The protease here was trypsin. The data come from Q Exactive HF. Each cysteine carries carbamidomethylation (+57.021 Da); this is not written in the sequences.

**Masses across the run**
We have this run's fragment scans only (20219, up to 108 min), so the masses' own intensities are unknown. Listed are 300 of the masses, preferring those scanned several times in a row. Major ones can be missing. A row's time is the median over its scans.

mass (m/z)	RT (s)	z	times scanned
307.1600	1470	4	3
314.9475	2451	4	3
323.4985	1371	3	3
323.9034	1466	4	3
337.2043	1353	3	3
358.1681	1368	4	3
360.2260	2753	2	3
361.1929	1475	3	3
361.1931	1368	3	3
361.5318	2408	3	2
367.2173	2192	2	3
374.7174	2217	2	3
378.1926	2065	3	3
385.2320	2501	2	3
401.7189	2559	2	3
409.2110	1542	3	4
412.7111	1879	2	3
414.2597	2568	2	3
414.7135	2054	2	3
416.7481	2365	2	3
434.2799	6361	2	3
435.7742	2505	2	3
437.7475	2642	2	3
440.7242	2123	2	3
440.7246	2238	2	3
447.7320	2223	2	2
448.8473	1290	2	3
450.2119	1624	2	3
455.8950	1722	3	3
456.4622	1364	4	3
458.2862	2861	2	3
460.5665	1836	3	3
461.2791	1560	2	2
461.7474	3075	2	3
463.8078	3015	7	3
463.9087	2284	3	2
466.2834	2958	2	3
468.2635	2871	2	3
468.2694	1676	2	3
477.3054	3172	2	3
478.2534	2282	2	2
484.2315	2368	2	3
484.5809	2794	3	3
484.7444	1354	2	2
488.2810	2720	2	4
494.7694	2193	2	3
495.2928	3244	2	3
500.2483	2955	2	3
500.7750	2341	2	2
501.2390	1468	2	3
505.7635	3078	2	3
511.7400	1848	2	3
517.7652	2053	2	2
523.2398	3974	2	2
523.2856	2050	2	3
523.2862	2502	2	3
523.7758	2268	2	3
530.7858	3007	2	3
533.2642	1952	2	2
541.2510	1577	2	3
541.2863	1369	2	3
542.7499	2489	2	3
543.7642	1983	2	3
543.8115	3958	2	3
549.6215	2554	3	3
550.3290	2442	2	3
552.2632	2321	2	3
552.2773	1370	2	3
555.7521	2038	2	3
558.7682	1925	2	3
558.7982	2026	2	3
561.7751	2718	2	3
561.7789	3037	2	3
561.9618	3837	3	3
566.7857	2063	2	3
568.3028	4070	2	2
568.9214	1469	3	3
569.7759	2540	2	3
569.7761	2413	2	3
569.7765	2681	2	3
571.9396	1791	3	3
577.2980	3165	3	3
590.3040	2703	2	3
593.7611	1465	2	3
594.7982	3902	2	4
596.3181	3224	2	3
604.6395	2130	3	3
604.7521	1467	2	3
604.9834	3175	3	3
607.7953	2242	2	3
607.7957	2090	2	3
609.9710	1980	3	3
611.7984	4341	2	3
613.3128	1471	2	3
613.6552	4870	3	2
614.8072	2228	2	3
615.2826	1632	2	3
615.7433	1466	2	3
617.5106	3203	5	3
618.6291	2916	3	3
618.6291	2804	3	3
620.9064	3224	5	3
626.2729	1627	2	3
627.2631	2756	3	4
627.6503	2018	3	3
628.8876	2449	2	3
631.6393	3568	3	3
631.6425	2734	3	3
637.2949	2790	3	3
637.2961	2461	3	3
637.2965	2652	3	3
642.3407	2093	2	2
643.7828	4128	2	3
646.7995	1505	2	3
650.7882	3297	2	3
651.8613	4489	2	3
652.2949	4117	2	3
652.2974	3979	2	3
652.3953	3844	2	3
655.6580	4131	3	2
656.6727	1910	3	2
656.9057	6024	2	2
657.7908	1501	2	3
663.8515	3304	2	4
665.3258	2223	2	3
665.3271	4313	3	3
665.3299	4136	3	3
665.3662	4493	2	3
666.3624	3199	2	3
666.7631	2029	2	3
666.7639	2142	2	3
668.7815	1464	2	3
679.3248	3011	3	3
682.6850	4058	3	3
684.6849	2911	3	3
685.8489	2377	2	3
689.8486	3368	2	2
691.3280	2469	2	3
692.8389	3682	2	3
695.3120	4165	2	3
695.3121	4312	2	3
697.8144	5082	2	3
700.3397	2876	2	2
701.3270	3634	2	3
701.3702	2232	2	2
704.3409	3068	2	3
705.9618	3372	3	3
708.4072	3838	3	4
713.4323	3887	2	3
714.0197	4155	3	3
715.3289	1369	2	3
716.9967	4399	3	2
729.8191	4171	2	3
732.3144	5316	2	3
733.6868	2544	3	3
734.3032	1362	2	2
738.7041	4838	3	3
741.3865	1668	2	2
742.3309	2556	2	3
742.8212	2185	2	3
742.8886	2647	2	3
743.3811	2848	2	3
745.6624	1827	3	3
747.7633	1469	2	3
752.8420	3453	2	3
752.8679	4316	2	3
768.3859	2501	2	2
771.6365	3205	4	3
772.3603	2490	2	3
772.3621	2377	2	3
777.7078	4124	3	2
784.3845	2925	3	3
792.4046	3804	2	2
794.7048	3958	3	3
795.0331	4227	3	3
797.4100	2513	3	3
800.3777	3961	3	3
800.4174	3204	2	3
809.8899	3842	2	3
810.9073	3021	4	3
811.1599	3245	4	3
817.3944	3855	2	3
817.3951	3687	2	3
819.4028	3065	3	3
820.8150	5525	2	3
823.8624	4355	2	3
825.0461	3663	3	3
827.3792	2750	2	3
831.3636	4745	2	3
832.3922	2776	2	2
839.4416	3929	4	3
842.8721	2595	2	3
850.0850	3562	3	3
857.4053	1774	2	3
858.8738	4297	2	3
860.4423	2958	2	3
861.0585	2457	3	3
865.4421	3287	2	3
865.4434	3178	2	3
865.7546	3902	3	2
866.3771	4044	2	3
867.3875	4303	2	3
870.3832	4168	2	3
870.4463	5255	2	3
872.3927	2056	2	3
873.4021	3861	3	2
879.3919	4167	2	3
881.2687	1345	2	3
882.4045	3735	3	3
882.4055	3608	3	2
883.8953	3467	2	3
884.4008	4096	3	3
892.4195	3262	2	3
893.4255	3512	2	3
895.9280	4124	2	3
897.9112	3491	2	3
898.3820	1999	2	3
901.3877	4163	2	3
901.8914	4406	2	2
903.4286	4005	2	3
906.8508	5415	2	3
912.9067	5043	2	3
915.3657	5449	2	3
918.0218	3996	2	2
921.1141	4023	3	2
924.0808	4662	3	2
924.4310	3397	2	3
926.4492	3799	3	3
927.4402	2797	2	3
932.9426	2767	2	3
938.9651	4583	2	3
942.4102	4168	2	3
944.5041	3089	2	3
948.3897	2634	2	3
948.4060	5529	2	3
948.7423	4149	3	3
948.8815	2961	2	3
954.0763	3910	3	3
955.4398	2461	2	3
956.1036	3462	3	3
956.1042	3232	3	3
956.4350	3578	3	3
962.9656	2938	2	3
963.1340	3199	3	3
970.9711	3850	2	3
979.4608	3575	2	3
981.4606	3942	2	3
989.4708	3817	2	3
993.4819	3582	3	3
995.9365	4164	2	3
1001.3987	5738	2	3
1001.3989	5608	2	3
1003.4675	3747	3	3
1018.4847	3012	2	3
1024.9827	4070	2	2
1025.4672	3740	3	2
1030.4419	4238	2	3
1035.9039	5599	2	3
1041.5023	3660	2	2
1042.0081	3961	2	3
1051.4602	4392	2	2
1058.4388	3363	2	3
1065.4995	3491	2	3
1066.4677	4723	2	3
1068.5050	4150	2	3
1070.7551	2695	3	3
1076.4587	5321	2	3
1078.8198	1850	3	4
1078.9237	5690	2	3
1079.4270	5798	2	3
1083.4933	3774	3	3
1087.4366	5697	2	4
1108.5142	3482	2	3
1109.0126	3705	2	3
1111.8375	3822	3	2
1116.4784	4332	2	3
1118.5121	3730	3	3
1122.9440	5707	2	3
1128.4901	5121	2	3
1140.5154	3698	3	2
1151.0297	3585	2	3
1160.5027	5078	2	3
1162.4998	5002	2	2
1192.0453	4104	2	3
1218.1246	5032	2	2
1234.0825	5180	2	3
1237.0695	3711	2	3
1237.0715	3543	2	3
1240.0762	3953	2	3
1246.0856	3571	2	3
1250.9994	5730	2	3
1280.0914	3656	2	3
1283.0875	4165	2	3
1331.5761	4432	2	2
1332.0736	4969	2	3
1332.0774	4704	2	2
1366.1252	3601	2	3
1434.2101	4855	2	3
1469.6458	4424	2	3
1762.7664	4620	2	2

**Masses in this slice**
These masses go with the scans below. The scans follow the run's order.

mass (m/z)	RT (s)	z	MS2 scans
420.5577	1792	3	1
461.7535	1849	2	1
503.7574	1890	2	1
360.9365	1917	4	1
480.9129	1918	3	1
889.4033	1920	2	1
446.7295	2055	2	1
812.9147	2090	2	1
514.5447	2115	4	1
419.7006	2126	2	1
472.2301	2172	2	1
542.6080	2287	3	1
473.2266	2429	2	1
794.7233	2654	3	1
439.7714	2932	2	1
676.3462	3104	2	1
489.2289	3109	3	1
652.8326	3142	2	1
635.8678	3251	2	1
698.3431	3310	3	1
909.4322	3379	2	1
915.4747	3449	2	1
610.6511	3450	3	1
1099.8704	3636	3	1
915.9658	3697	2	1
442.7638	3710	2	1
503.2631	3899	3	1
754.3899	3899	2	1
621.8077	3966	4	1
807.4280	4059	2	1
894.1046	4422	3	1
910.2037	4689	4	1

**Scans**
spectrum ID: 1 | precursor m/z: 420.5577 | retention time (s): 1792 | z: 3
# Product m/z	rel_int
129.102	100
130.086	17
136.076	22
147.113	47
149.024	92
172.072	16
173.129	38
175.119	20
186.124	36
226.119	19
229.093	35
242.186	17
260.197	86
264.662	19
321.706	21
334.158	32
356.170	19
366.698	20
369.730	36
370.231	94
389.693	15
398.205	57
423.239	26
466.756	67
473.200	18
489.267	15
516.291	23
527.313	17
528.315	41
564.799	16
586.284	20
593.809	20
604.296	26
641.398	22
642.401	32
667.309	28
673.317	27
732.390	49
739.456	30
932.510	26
Leading candidate: GGNVSIKDNDLK - very strong, 99%
What each peak is: 147.113 y1 | 260.197 y2 | 489.267 y4 | 604.296 y5 | 732.390 y6 | 366.698 y6++ | 423.239 y7++ | 932.510 y8 | 466.756 y8++ | 516.291 y9++ | 229.093 b3 | 129.102 y1-H2O | 130.086 y1-NH3 | 242.186 y2-H2O | 586.284 y5-H2O | 564.799 y10-NH3++ | 473.200 int KDND

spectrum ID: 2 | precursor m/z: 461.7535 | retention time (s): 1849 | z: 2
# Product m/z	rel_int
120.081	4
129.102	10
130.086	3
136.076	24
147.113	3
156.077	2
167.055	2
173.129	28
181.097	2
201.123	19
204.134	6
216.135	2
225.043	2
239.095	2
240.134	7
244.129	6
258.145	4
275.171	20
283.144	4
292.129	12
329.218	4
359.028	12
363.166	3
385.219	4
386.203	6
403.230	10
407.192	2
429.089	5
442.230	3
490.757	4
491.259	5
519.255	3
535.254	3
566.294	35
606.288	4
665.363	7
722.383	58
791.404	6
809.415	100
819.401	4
Leading candidate: ISGVYQAGK - very strong, 99%
What each peak is: 147.113 y1 | 204.134 y2 | 275.171 y3 | 403.230 y4 | 566.294 y5 | 665.363 y6 | 722.383 y7 | 809.415 y8 | 201.123 b2 | 258.145 b3 | 129.102 y1-H2O | 130.086 y1-NH3 | 385.219 y4-H2O | 386.203 y4-NH3 | 791.404 y8-H2O | 240.134 b3-H2O | 173.129 a2 | 244.129 int SGV | 292.129 int YQ | 363.166 int YQA | 407.192 int SGVY | 136.076 immonium Y

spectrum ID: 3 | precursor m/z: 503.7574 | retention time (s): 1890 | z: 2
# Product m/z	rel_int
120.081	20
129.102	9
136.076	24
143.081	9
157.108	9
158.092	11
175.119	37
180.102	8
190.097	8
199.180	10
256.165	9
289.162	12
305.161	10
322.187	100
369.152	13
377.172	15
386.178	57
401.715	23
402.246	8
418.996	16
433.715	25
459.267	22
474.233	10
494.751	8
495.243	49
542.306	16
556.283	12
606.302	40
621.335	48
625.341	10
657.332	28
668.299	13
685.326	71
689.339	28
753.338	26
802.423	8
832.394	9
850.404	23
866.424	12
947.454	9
Leading candidate: RGGDLGEFR - very strong, 99%
What each peak is: 175.119 y1 | 322.187 y2 | 621.335 y5 | 850.404 y8 | 386.178 b4 | 556.283 b6 | 685.326 b7 | 832.394 b8 | 157.108 y1-H2O | 158.092 y1-NH3 | 305.161 y2-NH3 | 369.152 b4-NH3 | 668.299 b7-NH3 | 657.332 a7 | 494.751 p-H2O++ | 495.243 p-NH3++ | 120.081 immonium F

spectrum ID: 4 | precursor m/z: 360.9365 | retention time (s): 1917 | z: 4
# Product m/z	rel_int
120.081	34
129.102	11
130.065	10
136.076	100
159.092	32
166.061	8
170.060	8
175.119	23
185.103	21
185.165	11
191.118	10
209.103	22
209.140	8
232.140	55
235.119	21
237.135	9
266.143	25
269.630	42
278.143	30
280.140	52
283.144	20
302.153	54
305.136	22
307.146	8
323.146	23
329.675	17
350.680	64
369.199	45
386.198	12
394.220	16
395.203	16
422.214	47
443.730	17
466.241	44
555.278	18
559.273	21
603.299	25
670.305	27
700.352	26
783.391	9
Leading candidate: HANVHVIDWHGR - very strong, 99%
What each peak is: 175.119 y1 | 232.140 y2 | 369.199 y3 | 185.103 y3++ | 555.278 y4 | 278.143 y4++ | 670.305 y5 | 783.391 y6 | 209.103 b2 | 323.146 b3 | 422.214 b4 | 559.273 b5 | 280.140 b5++ | 329.675 b6++ | 443.730 b8++ | 269.630 y4-NH3++ | 305.136 b3-H2O | 394.220 a4 | 209.140 int VH-CO | 237.135 int VH | 159.092 immonium W

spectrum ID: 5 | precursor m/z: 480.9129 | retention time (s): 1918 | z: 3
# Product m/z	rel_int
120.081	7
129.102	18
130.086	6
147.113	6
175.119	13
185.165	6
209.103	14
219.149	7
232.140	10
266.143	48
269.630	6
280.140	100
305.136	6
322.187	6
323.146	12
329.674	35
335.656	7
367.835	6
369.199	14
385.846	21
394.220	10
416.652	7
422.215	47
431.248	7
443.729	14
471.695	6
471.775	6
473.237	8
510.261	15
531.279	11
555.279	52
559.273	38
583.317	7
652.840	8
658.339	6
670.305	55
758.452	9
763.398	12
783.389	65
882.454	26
The same neutral mass as scan 4, in a different charge state and at about the same time. Shared peaks include scan 4's b6++, b8++, y1, y2, y3, y4, y5 and y6.
Leading candidate: HANVHVIDWHGR - very strong, 99%
What each peak is: 175.119 y1 | 232.140 y2 | 369.199 y3 | 555.279 y4 | 670.305 y5 | 335.656 y5++ | 783.389 y6 | 882.454 y7 | 510.261 y8++ | 209.103 b2 | 323.146 b3 | 422.215 b4 | 559.273 b5 | 280.140 b5++ | 658.339 b6 | 329.674 b6++ | 443.729 b8++ | 269.630 y4-NH3++ | 305.136 b3-H2O | 394.220 a4 | 531.279 a5

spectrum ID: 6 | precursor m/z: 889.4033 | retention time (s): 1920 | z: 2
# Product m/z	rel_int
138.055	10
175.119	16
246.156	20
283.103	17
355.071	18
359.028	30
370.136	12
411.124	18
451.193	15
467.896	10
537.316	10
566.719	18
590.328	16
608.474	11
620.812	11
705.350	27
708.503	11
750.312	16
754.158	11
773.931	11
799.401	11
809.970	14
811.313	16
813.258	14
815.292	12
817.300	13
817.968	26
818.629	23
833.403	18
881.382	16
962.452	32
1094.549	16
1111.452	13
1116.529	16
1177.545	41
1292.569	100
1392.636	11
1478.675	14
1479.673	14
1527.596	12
Leading candidate: GNQSVDSQEQDSSGLAR - very strong, 99%
What each peak is: 175.119 y1 | 246.156 y2 | 590.328 y6 | 705.350 y7 | 833.403 y8 | 962.452 y9 | 1177.545 y11 | 1292.569 y12 | 1478.675 y14 | 283.103 b3-NH3 | 370.136 b4-NH3 | 1479.673 y14 isotope

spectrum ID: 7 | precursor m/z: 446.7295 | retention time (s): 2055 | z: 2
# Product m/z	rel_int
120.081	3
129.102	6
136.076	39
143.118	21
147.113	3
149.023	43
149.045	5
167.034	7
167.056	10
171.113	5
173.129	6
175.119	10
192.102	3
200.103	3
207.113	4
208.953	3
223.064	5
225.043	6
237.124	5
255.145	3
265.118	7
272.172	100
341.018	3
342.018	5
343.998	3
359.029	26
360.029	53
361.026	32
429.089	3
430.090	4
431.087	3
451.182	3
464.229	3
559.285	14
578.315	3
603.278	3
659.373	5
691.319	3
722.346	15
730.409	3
Leading candidate: GLYTADPR - strong, 95%
What each peak is: 175.119 y1 | 272.172 y2 | 559.285 y5 | 722.346 y6 | 171.113 b2 | 255.145 y2-NH3 | 603.278 b6-H2O | 143.118 a2 | 237.124 int YT-CO | 265.118 int YT | 451.182 int YTAD | 136.076 immonium Y

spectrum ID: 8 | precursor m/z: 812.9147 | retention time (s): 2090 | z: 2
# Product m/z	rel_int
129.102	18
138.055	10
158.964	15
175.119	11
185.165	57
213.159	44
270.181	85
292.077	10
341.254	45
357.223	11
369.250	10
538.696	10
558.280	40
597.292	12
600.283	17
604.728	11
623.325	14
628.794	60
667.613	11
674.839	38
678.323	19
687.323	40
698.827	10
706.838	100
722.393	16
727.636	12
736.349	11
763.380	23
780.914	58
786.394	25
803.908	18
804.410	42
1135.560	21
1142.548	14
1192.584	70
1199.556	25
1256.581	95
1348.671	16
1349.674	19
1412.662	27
Leading candidate: VIGVGGGGGNAVEHM[+15.9949]VR - very strong, 99%
What each peak is: 175.119 y1 | 558.280 y4 | 687.323 y5 | 786.394 y6 | 1199.556 y12 | 600.283 y12++ | 1256.581 y13 | 628.794 y13++ | 678.323 y14++ | 1412.662 y15 | 706.838 y15++ | 763.380 y16++ | 213.159 b2 | 270.181 b3 | 369.250 b4 | 357.223 y3-CH4SO | 623.325 y5-CH4SO | 722.393 y6-CH4SO | 1135.560 y12-CH4SO | 1192.584 y13-CH4SO | 1348.671 y15-CH4SO | 674.839 y15-CH4SO++ | 185.165 a2 | 341.254 a4 | 780.914 p-CH4SO++ | 803.908 p-H2O++ | 1349.674 y15-CH4SO isotope

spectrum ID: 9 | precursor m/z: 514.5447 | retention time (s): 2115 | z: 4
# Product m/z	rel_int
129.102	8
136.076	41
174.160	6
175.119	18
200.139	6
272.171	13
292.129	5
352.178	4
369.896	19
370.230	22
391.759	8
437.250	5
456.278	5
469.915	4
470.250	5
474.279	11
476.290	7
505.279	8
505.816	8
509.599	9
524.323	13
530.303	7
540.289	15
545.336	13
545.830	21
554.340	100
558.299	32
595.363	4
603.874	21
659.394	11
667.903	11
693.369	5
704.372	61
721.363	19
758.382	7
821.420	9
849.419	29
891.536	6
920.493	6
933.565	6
Leading candidate: RVGGSTYQVPVEVRPVRR - strong, 90%
What each peak is: 175.119 y1 | 391.759 y6++ | 456.278 y7++ | 505.816 y8++ | 554.340 y9++ | 369.896 y9+++ | 603.874 y10++ | 667.903 y11++ | 558.299 b6 | 721.363 b7 | 849.419 b8 | 545.336 y9-H2O++ | 545.830 y9-NH3++ | 595.363 y10-NH3++ | 659.394 y11-NH3++ | 540.289 b6-H2O | 352.178 b7-H2O++ | 530.303 a6 | 693.369 a7 | 821.420 a8 | 292.129 int YQ | 136.076 immonium Y | 370.230 y9+++ isotope

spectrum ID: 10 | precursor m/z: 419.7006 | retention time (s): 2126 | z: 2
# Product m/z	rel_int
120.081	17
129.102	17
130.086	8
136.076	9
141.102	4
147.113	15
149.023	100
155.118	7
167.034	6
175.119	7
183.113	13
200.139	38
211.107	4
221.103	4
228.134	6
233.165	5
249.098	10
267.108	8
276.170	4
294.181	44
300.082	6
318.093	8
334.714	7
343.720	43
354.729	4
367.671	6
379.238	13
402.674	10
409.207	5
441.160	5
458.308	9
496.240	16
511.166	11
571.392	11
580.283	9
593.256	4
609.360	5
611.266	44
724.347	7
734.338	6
Leading candidate: NLDSDFK - very strong, 99%
What each peak is: 147.113 y1 | 294.181 y2 | 409.207 y3 | 496.240 y4 | 611.266 y5 | 724.347 y6 | 228.134 b2 | 129.102 y1-H2O | 130.086 y1-NH3 | 276.170 y2-H2O | 593.256 y5-H2O | 211.107 b2-NH3 | 200.139 a2 | 300.082 int DSD-H2O | 318.093 int DSD | 120.081 immonium F

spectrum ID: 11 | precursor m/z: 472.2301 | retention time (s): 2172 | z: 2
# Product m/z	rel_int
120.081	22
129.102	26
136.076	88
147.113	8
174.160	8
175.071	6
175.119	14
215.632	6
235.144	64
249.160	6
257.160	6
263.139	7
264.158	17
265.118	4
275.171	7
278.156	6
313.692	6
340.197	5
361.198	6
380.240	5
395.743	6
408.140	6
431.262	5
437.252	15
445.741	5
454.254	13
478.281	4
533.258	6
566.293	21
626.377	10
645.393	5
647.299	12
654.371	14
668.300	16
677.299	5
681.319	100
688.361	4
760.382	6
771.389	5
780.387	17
Leading candidate: YVDEYVR - very strong, 99%
What each peak is: 175.119 y1 | 437.252 y3 | 566.293 y4 | 681.319 y5 | 780.387 y6 | 263.139 b2 | 257.160 y2-NH3 | 235.144 a2 | 408.140 int DEY | 136.076 immonium Y

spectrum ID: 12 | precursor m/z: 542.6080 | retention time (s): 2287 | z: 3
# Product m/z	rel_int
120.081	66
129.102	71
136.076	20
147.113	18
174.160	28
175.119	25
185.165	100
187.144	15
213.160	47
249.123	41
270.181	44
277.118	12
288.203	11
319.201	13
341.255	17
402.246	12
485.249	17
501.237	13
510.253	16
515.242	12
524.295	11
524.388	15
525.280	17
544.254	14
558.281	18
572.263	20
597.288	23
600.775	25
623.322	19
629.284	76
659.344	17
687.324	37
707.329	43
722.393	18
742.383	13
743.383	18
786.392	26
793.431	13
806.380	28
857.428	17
Against scan 8, the neutral mass is about 0.99 Da heavier. Shared peaks include scan 8's b2, b3, y1, y4, y5 and y6. Shifted by that mass, divided by the ion's charge: that scan's y12++ to 600.775, y13++ to 629.284, y15++ to 707.329.
Leading candidate: VIGVGGGGGN[+0.9840]AVEHM[+15.9949]VR - strong, 95%
What each peak is: 175.119 y1 | 558.281 y4 | 687.324 y5 | 786.392 y6 | 857.428 y7 | 515.242 y9++ | 572.263 y11++ | 600.775 y12++ | 629.284 y13++ | 707.329 y15++ | 213.160 b2 | 270.181 b3 | 623.322 y5-CH4SO | 722.393 y6-CH4SO | 793.431 y7-CH4SO | 597.288 y13-CH4SO++ | 185.165 a2

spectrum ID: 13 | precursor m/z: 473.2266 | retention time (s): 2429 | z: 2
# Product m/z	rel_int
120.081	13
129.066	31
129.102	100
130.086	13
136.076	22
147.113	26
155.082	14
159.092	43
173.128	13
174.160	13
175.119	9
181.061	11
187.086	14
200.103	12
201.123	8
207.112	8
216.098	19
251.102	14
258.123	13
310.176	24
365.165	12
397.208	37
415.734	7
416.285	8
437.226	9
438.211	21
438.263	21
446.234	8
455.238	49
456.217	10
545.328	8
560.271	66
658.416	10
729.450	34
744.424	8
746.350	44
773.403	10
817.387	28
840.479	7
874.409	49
Leading candidate: AGAWYSYK - very strong, 99%
What each peak is: 147.113 y1 | 310.176 y2 | 397.208 y3 | 560.271 y4 | 746.350 y5 | 817.387 y6 | 874.409 y7 | 129.066 b2 | 200.103 b3 | 129.102 y1-H2O | 130.086 y1-NH3 | 365.165 y5-NH3++ | 251.102 int YS | 258.123 int AW | 136.076 immonium Y | 159.092 immonium W

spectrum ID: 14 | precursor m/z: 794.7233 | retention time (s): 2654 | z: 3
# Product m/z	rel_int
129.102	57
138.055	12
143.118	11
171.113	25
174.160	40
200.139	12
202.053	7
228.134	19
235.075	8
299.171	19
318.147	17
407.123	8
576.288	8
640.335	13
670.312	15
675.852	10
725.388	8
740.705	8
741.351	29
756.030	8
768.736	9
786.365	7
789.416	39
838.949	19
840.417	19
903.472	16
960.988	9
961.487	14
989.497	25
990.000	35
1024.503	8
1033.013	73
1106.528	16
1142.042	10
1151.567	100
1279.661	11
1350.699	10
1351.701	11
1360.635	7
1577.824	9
Leading candidate: VAM[+15.9949]SGDEVGAVAKPDVVATSGSYR - very strong, 99%
What each peak is: 670.312 y6 | 741.351 y7 | 840.417 y8 | 1151.567 y11 | 576.288 y11++ | 1279.661 y12 | 640.335 y12++ | 1350.699 y13 | 675.852 y13++ | 725.388 y14++ | 1577.824 y16 | 789.416 y16++ | 838.949 y17++ | 903.472 y18++ | 960.988 y19++ | 989.497 y20++ | 1033.013 y21++ | 1106.528 y22++ | 1142.042 y23++ | 171.113 b2 | 318.147 b3 | 1024.503 y21-NH3++ | 143.118 a2 | 200.139 int AK | 228.134 int VGA | 235.075 int M[+15.9949]S | 299.171 int GAVA | 407.123 int M[+15.9949]SGD | 961.487 y19++ isotope | 990.000 y20++ isotope | 1351.701 y13 isotope

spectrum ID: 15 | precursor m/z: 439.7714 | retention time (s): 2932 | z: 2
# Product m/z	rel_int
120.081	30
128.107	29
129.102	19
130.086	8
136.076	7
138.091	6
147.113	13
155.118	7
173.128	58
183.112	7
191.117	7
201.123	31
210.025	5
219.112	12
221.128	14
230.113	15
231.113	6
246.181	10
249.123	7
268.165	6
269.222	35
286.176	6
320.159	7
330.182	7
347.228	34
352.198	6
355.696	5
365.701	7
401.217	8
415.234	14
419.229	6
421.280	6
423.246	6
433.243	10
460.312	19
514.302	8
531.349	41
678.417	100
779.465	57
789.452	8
Leading candidate: VTFAITVK - very strong, 99%
What each peak is: 147.113 y1 | 246.181 y2 | 347.228 y3 | 460.312 y4 | 531.349 y5 | 678.417 y6 | 779.465 y7 | 201.123 b2 | 419.229 b4 | 129.102 y1-H2O | 130.086 y1-NH3 | 183.112 b2-H2O | 330.182 b3-H2O | 401.217 b4-H2O | 514.302 b5-H2O | 173.128 a2 | 191.117 int FA-CO | 219.112 int FA | 221.128 int TF-CO | 231.113 int TF-H2O | 249.123 int TF | 268.165 int AIT-H2O | 286.176 int AIT | 320.159 int TFA | 433.243 int TFAI | 120.081 immonium F

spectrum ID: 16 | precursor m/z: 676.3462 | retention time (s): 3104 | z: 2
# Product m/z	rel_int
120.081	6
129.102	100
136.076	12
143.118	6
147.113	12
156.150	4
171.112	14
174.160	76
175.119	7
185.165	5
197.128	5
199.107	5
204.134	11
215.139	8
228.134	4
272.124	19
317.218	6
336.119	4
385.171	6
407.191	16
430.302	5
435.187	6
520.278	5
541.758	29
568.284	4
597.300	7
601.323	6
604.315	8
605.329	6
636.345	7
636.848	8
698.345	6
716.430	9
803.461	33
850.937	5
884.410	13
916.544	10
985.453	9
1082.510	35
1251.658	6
Leading candidate: GLVPTADTFSTSR - very strong, 99%
What each peak is: 175.119 y1 | 597.300 y5 | 698.345 y6 | 407.191 y7++ | 884.410 y8 | 985.453 y9 | 1082.510 y10 | 541.758 y10++ | 171.112 b2 | 143.118 a2 | 385.171 int PTAD | 435.187 int ADTF | 120.081 immonium F

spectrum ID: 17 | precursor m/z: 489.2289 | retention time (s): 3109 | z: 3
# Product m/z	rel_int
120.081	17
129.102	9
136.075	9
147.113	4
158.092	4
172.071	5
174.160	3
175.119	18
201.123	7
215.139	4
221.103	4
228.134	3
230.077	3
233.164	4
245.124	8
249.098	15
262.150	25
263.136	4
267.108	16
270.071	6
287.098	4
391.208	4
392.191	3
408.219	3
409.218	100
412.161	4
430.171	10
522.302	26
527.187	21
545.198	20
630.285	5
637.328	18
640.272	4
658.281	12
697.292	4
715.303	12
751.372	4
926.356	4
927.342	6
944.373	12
Leading candidate: EHYDLGNDLFSR - very strong, 99%
What each peak is: 175.119 y1 | 262.150 y2 | 409.218 y3 | 522.302 y4 | 637.328 y5 | 751.372 y6 | 267.108 b2 | 430.171 b3 | 545.198 b4 | 658.281 b5 | 715.303 b6 | 944.373 b8 | 158.092 y1-NH3 | 245.124 y2-NH3 | 391.208 y3-H2O | 392.191 y3-NH3 | 249.098 b2-H2O | 412.161 b3-H2O | 527.187 b4-H2O | 640.272 b5-H2O | 697.292 b6-H2O | 926.356 b8-H2O | 927.342 b8-NH3 | 630.285 a5 | 172.071 int GN | 230.077 int ND | 287.098 int GND | 120.081 immonium F | 136.075 immonium Y

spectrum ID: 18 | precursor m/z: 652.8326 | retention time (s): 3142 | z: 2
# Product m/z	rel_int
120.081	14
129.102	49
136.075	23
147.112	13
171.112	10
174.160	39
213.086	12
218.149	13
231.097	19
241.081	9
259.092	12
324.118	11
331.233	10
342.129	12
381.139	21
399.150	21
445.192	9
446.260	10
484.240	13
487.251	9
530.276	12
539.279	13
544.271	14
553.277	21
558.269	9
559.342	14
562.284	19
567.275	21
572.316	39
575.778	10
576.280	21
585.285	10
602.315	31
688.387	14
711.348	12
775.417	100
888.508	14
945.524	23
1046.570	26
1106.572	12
Leading candidate: EETGISELDIAK - very strong, 99%
What each peak is: 147.112 y1 | 218.149 y2 | 331.233 y3 | 446.260 y4 | 559.342 y5 | 688.387 y6 | 775.417 y7 | 888.508 y8 | 945.524 y9 | 1046.570 y10 | 259.092 b2 | 129.102 y1-H2O | 241.081 b2-H2O | 342.129 b3-H2O | 399.150 b4-H2O | 231.097 a2 | 171.112 int GI | 445.192 int SELD

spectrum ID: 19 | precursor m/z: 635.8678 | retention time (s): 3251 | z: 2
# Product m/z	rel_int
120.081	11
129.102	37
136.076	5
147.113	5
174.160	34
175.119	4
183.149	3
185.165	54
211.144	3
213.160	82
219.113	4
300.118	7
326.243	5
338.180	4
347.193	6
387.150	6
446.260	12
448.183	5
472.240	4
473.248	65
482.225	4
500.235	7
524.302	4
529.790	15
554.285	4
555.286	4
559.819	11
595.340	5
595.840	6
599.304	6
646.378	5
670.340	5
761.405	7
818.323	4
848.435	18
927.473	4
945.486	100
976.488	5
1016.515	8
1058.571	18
Leading candidate: LVLPSDSIVAEK - very strong, 99%
What each peak is: 147.113 y1 | 347.193 y3 | 446.260 y4 | 646.378 y6 | 761.405 y7 | 848.435 y8 | 945.486 y9 | 473.248 y9++ | 1058.571 y10 | 529.790 y10++ | 213.160 b2 | 326.243 b3 | 129.102 y1-H2O | 927.473 y9-H2O | 185.165 a2 | 183.149 int LP-CO | 211.144 int LP | 300.118 int PSD | 387.150 int PSDS | 500.235 int PSDSI | 599.304 int PSDSIV

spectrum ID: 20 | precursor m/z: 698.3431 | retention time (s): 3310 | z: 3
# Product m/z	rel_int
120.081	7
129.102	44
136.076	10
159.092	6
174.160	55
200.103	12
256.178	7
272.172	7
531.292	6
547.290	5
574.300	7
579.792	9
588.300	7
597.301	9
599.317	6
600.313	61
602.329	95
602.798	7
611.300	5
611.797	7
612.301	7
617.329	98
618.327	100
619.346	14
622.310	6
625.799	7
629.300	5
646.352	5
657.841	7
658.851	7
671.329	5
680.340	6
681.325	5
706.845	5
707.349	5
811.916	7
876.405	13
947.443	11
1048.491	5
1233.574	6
Leading candidate: GAALTFAQ[+0.9840]VNATADDANNISK - weak, 50%; alternatively GAALTFAQVN[+0.9840]ATADDANNISK - very weak, 35%; alternatively something unlisted - very weak, 15%
What each peak is (first sequence): 646.352 y6 | 876.405 y8 | 947.443 y9 | 1048.491 y10 | 1233.574 y12 | 200.103 b3 | 129.102 y1-H2O | 120.081 immonium F

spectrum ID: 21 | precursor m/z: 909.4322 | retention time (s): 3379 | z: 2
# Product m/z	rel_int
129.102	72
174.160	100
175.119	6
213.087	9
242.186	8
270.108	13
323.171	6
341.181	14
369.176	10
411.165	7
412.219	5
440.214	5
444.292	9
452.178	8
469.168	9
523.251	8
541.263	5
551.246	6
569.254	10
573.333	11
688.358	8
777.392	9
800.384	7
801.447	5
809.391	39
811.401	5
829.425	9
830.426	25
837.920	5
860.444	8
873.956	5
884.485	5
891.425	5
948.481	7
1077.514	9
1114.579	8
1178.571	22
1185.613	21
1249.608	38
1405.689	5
Leading candidate: EAPDGVATEM[+15.9949]LDEGLVR - very strong, 99%
What each peak is: 175.119 y1 | 444.292 y4 | 573.333 y5 | 688.358 y6 | 801.447 y7 | 948.481 y8 | 1077.514 y9 | 1178.571 y10 | 1249.608 y11 | 1405.689 y13 | 809.391 y15++ | 569.254 b6 | 884.485 y8-CH4SO | 1114.579 y10-CH4SO | 1185.613 y11-CH4SO | 777.392 y15-CH4SO++ | 800.384 y15-H2O++ | 452.178 b5-H2O | 551.246 b6-H2O | 541.263 a6 | 270.108 int PDG | 369.176 int PDGV | 440.214 int PDGVA

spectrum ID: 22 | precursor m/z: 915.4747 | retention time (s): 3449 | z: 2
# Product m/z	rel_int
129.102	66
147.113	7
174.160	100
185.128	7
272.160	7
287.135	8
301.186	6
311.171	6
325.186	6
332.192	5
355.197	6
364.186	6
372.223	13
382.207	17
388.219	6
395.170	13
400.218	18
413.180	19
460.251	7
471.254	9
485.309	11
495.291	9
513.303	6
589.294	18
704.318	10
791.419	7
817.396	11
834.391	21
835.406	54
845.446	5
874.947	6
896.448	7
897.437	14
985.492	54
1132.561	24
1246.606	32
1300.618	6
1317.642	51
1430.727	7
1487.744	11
Leading candidate: IASAGIANFAPLDEQNAK - very strong, 99%
What each peak is: 147.113 y1 | 332.192 y3 | 460.251 y4 | 589.294 y5 | 704.318 y6 | 817.396 y7 | 985.492 y9 | 1132.561 y10 | 1246.606 y11 | 1317.642 y12 | 1430.727 y13 | 1487.744 y14 | 185.128 b2 | 272.160 b3 | 400.218 b5 | 513.303 b6 | 845.446 b9 | 129.102 y1-H2O | 896.448 y8-H2O | 897.437 y8-NH3 | 1300.618 y12-NH3 | 325.186 b4-H2O | 382.207 b5-H2O | 495.291 b6-H2O | 372.223 a5 | 485.309 a6 | 287.135 int ASAG

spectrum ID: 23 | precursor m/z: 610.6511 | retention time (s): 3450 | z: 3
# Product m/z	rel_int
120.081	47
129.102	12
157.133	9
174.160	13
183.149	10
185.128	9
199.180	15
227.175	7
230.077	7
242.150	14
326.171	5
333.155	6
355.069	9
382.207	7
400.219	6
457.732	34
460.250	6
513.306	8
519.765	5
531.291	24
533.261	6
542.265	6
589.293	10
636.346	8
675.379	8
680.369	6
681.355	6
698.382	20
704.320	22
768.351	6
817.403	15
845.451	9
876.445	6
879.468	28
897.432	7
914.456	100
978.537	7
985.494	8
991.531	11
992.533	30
The same neutral mass as scan 22, in a different charge state and at about the same time. The peaks in common include scan 22's b5, b6, b9, y4, y5, y6, y7 and y9.
Leading candidate: IASAGIANFAPLDEQNAK - very strong, 99%
What each peak is: 460.250 y4 | 589.293 y5 | 704.320 y6 | 817.403 y7 | 914.456 y8 | 457.732 y8++ | 985.494 y9 | 185.128 b2 | 400.219 b5 | 513.306 b6 | 698.382 b8 | 845.451 b9 | 129.102 y1-H2O | 897.432 y8-NH3 | 382.207 b5-H2O | 680.369 b8-H2O | 681.355 b8-NH3 | 157.133 a2 | 242.150 int AGI | 326.171 int PLD | 333.155 int ANF | 120.081 immonium F

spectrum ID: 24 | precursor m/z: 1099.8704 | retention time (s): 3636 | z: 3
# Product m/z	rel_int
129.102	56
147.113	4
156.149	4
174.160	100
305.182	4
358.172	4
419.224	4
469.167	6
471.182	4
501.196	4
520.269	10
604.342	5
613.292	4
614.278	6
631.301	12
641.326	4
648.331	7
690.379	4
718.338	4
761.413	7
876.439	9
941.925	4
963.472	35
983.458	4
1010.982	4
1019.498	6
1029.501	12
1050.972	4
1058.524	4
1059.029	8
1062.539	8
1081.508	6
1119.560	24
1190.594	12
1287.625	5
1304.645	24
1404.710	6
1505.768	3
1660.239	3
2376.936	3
Leading candidate: SNTTNLSSSVNDLTTGAQTVNAGVSDLQTNSAK isolated at M+2 - strong, 90%
What each peak is: 147.113 y1 | 305.182 y3 | 419.224 y4 | 520.269 y5 | 648.331 y6 | 761.413 y7 | 876.439 y8 | 963.472 y9 | 1062.539 y10 | 1119.560 y11 | 1190.594 y12 | 1304.645 y13 | 631.301 b6 | 718.338 b7 | 129.102 y1-H2O | 1287.625 y13-NH3 | 501.196 b5-NH3 | 613.292 b6-H2O | 614.278 b6-NH3 | 358.172 int TGAQ

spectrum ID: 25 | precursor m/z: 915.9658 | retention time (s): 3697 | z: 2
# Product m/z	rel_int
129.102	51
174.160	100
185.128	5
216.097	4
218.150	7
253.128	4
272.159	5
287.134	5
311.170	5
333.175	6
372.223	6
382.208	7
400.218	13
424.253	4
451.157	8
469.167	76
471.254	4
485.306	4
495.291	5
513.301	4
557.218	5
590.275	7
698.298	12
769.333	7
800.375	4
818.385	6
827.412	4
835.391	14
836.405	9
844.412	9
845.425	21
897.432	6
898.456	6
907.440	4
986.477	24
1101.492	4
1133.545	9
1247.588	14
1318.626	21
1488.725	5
Compared with scan 22, this peptide measures about 0.98 Da heavier. Recurring here: scan 22's b2, b3, b5 and b6. Shifted by that mass: that scan's y3 to 333.175, y5 to 590.275, y7 to 818.385, y9 to 986.477, y10 to 1133.545.
Leading candidate: IASAGIANFAPLDEQN[+0.9840]AK - very strong, 98%
What each peak is: 218.150 y2 | 333.175 y3 | 590.275 y5 | 818.385 y7 | 986.477 y9 | 1133.545 y10 | 1247.588 y11 | 1318.626 y12 | 1488.725 y14 | 185.128 b2 | 272.159 b3 | 400.218 b5 | 513.301 b6 | 129.102 y1-H2O | 800.375 y7-H2O | 897.432 y8-H2O | 382.208 b5-H2O | 495.291 b6-H2O | 372.223 a5 | 485.306 a6 | 907.440 p-NH3++ | 216.097 int SAG | 287.134 int ASAG | 698.298 int PLDEQN[+0.9840]

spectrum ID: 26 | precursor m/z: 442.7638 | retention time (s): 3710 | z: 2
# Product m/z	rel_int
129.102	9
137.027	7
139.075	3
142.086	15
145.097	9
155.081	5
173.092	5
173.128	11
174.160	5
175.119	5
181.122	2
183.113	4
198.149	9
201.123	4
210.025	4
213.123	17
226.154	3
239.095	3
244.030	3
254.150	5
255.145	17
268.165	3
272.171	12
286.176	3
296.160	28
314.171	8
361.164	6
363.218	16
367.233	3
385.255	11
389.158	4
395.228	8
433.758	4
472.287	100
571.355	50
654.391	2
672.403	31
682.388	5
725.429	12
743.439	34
Leading candidate: LEAVVTPR - weak, 40%; alternatively something unlisted - weak, 60%
What each peak is: 175.119 y1 | 272.171 y2 | 472.287 y4 | 571.355 y5 | 314.171 b3 | 255.145 y2-NH3 | 296.160 b3-H2O | 395.228 b4-H2O | 433.758 p-H2O++ | 173.128 int VT-CO | 183.113 int VT-H2O | 201.123 int VT

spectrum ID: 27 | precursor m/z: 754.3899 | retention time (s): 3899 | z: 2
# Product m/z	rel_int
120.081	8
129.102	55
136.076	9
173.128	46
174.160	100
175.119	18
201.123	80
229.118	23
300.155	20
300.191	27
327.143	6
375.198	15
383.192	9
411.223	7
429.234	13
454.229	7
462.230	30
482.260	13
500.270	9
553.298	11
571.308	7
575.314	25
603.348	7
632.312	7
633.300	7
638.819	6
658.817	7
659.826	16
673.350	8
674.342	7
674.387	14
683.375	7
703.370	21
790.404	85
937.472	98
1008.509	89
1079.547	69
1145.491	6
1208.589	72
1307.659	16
Leading candidate: SLVEAAFSQLSAER - very strong, 99%
What each peak is: 175.119 y1 | 375.198 y3 | 462.230 y4 | 575.314 y5 | 703.370 y6 | 790.404 y7 | 937.472 y8 | 1008.509 y9 | 1079.547 y10 | 1208.589 y11 | 1307.659 y12 | 201.123 b2 | 300.191 b3 | 429.234 b4 | 500.270 b5 | 571.308 b6 | 411.223 b4-H2O | 482.260 b5-H2O | 553.298 b6-H2O | 173.128 a2 | 229.118 int VE | 300.155 int VEA | 120.081 immonium F

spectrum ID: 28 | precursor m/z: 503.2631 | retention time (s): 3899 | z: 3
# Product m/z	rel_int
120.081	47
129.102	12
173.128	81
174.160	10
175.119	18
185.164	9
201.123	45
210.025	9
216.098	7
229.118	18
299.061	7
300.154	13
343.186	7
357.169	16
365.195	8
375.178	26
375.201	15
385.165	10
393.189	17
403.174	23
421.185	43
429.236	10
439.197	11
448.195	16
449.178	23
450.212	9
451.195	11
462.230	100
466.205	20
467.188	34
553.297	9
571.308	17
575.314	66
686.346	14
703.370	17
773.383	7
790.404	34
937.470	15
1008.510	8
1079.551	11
Same neutral mass as scan 27, at another charge and at about the same time. Shared peaks include scan 27's y3, y4, y5, y6, y7, y8, y9 and y10.
Leading candidate: SLVEAAFSQLSAER - very strong, 99%
What each peak is: 175.119 y1 | 375.201 y3 | 462.230 y4 | 575.314 y5 | 703.370 y6 | 790.404 y7 | 937.470 y8 | 1008.510 y9 | 1079.551 y10 | 201.123 b2 | 429.236 b4 | 571.308 b6 | 686.346 y6-NH3 | 343.186 y6-H2O++ | 773.383 y7-NH3 | 553.297 b6-H2O | 173.128 a2 | 216.098 int SQ | 229.118 int VE | 300.154 int VEA | 120.081 immonium F

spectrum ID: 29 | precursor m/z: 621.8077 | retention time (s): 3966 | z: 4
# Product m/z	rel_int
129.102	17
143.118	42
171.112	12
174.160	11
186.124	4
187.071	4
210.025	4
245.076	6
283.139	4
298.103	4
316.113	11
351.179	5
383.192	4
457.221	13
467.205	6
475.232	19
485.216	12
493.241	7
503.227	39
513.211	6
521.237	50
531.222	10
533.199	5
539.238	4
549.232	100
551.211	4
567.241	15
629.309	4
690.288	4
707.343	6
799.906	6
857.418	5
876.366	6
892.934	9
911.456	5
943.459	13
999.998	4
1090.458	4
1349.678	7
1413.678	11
Leading candidate: GIEDALTADGKPLLDVWM[+15.9949]SHGDK - strong, 90%
What each peak is: 690.288 y6 | 876.366 y7 | 1090.458 y9 | 1413.678 y12 | 707.343 y12++ | 799.906 y14++ | 857.418 y15++ | 892.934 y16++ | 943.459 y17++ | 629.309 y17+++ | 999.998 y18++ | 171.112 b2 | 129.102 y1-H2O | 1349.678 y12-CH4SO | 911.456 y17-CH4SO++ | 143.118 a2 | 298.103 int EDA-H2O | 316.113 int EDA

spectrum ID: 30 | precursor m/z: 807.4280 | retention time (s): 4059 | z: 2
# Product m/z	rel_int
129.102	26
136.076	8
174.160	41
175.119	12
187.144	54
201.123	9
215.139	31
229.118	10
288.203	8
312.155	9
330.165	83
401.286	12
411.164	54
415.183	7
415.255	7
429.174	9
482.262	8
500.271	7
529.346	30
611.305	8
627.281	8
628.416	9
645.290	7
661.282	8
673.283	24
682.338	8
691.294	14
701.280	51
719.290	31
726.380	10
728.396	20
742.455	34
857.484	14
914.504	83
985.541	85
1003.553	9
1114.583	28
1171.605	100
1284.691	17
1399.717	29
Leading candidate: TLDLGEAGDNVGALLR - very strong, 99%
What each peak is: 175.119 y1 | 288.203 y2 | 401.286 y3 | 529.346 y5 | 628.416 y6 | 742.455 y7 | 857.484 y8 | 914.504 y9 | 985.541 y10 | 1114.583 y11 | 1171.605 y12 | 1284.691 y13 | 1399.717 y14 | 215.139 b2 | 330.165 b3 | 500.271 b5 | 312.155 b3-H2O | 482.262 b5-H2O | 611.305 b6-H2O | 682.338 b7-H2O | 187.144 a2 | 201.123 int LD-CO | 229.118 int LD | 415.183 int DLGE

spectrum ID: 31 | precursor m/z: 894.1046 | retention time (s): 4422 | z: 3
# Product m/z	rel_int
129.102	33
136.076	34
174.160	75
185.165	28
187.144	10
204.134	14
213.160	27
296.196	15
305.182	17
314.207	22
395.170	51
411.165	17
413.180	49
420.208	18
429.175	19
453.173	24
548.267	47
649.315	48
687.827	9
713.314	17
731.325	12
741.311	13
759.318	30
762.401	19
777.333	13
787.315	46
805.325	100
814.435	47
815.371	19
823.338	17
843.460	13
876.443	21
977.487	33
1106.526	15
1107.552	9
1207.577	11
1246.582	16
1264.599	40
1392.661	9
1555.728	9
Leading candidate: VLTLADFTYTYQGTETNLTGADTGK - very strong, 99%
What each peak is: 204.134 y2 | 305.182 y3 | 420.208 y4 | 548.267 y6 | 649.315 y7 | 762.401 y8 | 876.443 y9 | 977.487 y10 | 1106.526 y11 | 1207.577 y12 | 1264.599 y13 | 1392.661 y14 | 1555.728 y15 | 213.160 b2 | 314.207 b3 | 129.102 y1-H2O | 1246.582 y13-H2O | 687.827 y14-H2O++ | 296.196 b3-H2O | 843.460 b8-H2O | 185.165 a2 | 136.076 immonium Y

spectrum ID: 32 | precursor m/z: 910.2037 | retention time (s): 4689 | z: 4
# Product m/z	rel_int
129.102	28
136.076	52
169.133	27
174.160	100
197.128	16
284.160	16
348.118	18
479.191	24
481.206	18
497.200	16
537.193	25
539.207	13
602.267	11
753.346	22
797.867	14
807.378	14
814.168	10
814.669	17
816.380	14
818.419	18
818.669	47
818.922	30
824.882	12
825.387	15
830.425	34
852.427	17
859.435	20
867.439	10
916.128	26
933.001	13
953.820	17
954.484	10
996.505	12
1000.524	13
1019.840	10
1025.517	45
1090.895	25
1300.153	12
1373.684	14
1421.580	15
Leading candidate: DSYPVSGAIFNDDGVVHSYLVQLAHVTTATTETK isolated at M+2 - strong, 90%
What each peak is: 852.427 y8 | 1000.524 y18++ | 1300.153 y24++ | 1373.684 y25++ | 916.128 y25+++ | 953.820 y26+++ | 996.505 y28+++ | 1025.517 y29+++ | 1090.895 y31+++ | 818.419 y31++++ | 1019.840 b29+++ | 129.102 y1-H2O | 348.118 b3-H2O | 1421.580 b14-NH3 | 284.160 int PVS | 136.076 immonium Y | 818.669 y31++++ isotope | 818.922 y31++++ 2nd isotope

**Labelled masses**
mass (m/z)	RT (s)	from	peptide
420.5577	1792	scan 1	GGNVSIKDNDLK
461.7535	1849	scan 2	ISGVYQAGK
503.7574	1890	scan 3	RGGDLGEFR
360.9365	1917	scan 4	HANVHVIDWHGR
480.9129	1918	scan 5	HANVHVIDWHGR
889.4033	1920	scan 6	GNQSVDSQEQDSSGLAR
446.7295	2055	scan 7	GLYTADPR
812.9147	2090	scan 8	VIGVGGGGGNAVEHM[+15.9949]VR
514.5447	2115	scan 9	RVGGSTYQVPVEVRPVRR
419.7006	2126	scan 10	NLDSDFK
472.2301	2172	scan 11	YVDEYVR
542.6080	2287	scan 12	VIGVGGGGGN[+0.9840]AVEHM[+15.9949]VR
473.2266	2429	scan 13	AGAWYSYK
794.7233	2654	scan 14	VAM[+15.9949]SGDEVGAVAKPDVVATSGSYR
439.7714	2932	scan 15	VTFAITVK
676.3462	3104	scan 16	GLVPTADTFSTSR
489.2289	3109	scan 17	EHYDLGNDLFSR
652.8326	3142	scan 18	EETGISELDIAK
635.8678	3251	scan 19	LVLPSDSIVAEK
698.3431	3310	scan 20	GAALTFAQ[+0.9840]VNATADDANNISK (uncertain)
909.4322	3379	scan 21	EAPDGVATEM[+15.9949]LDEGLVR
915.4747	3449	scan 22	IASAGIANFAPLDEQNAK
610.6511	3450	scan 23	IASAGIANFAPLDEQNAK
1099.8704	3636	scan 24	SNTTNLSSSVNDLTTGAQTVNAGVSDLQTNSAK isolated at M+2
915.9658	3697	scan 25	IASAGIANFAPLDEQN[+0.9840]AK
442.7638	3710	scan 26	LEAVVTPR (only a guess)
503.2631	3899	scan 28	SLVEAAFSQLSAER
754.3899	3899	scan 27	SLVEAAFSQLSAER
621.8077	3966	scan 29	GIEDALTADGKPLLDVWM[+15.9949]SHGDK
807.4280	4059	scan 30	TLDLGEAGDNVGALLR
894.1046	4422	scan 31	VLTLADFTYTYQGTETNLTGADTGK
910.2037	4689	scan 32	DSYPVSGAIFNDDGVVHSYLVQLAHVTTATTETK isolated at M+2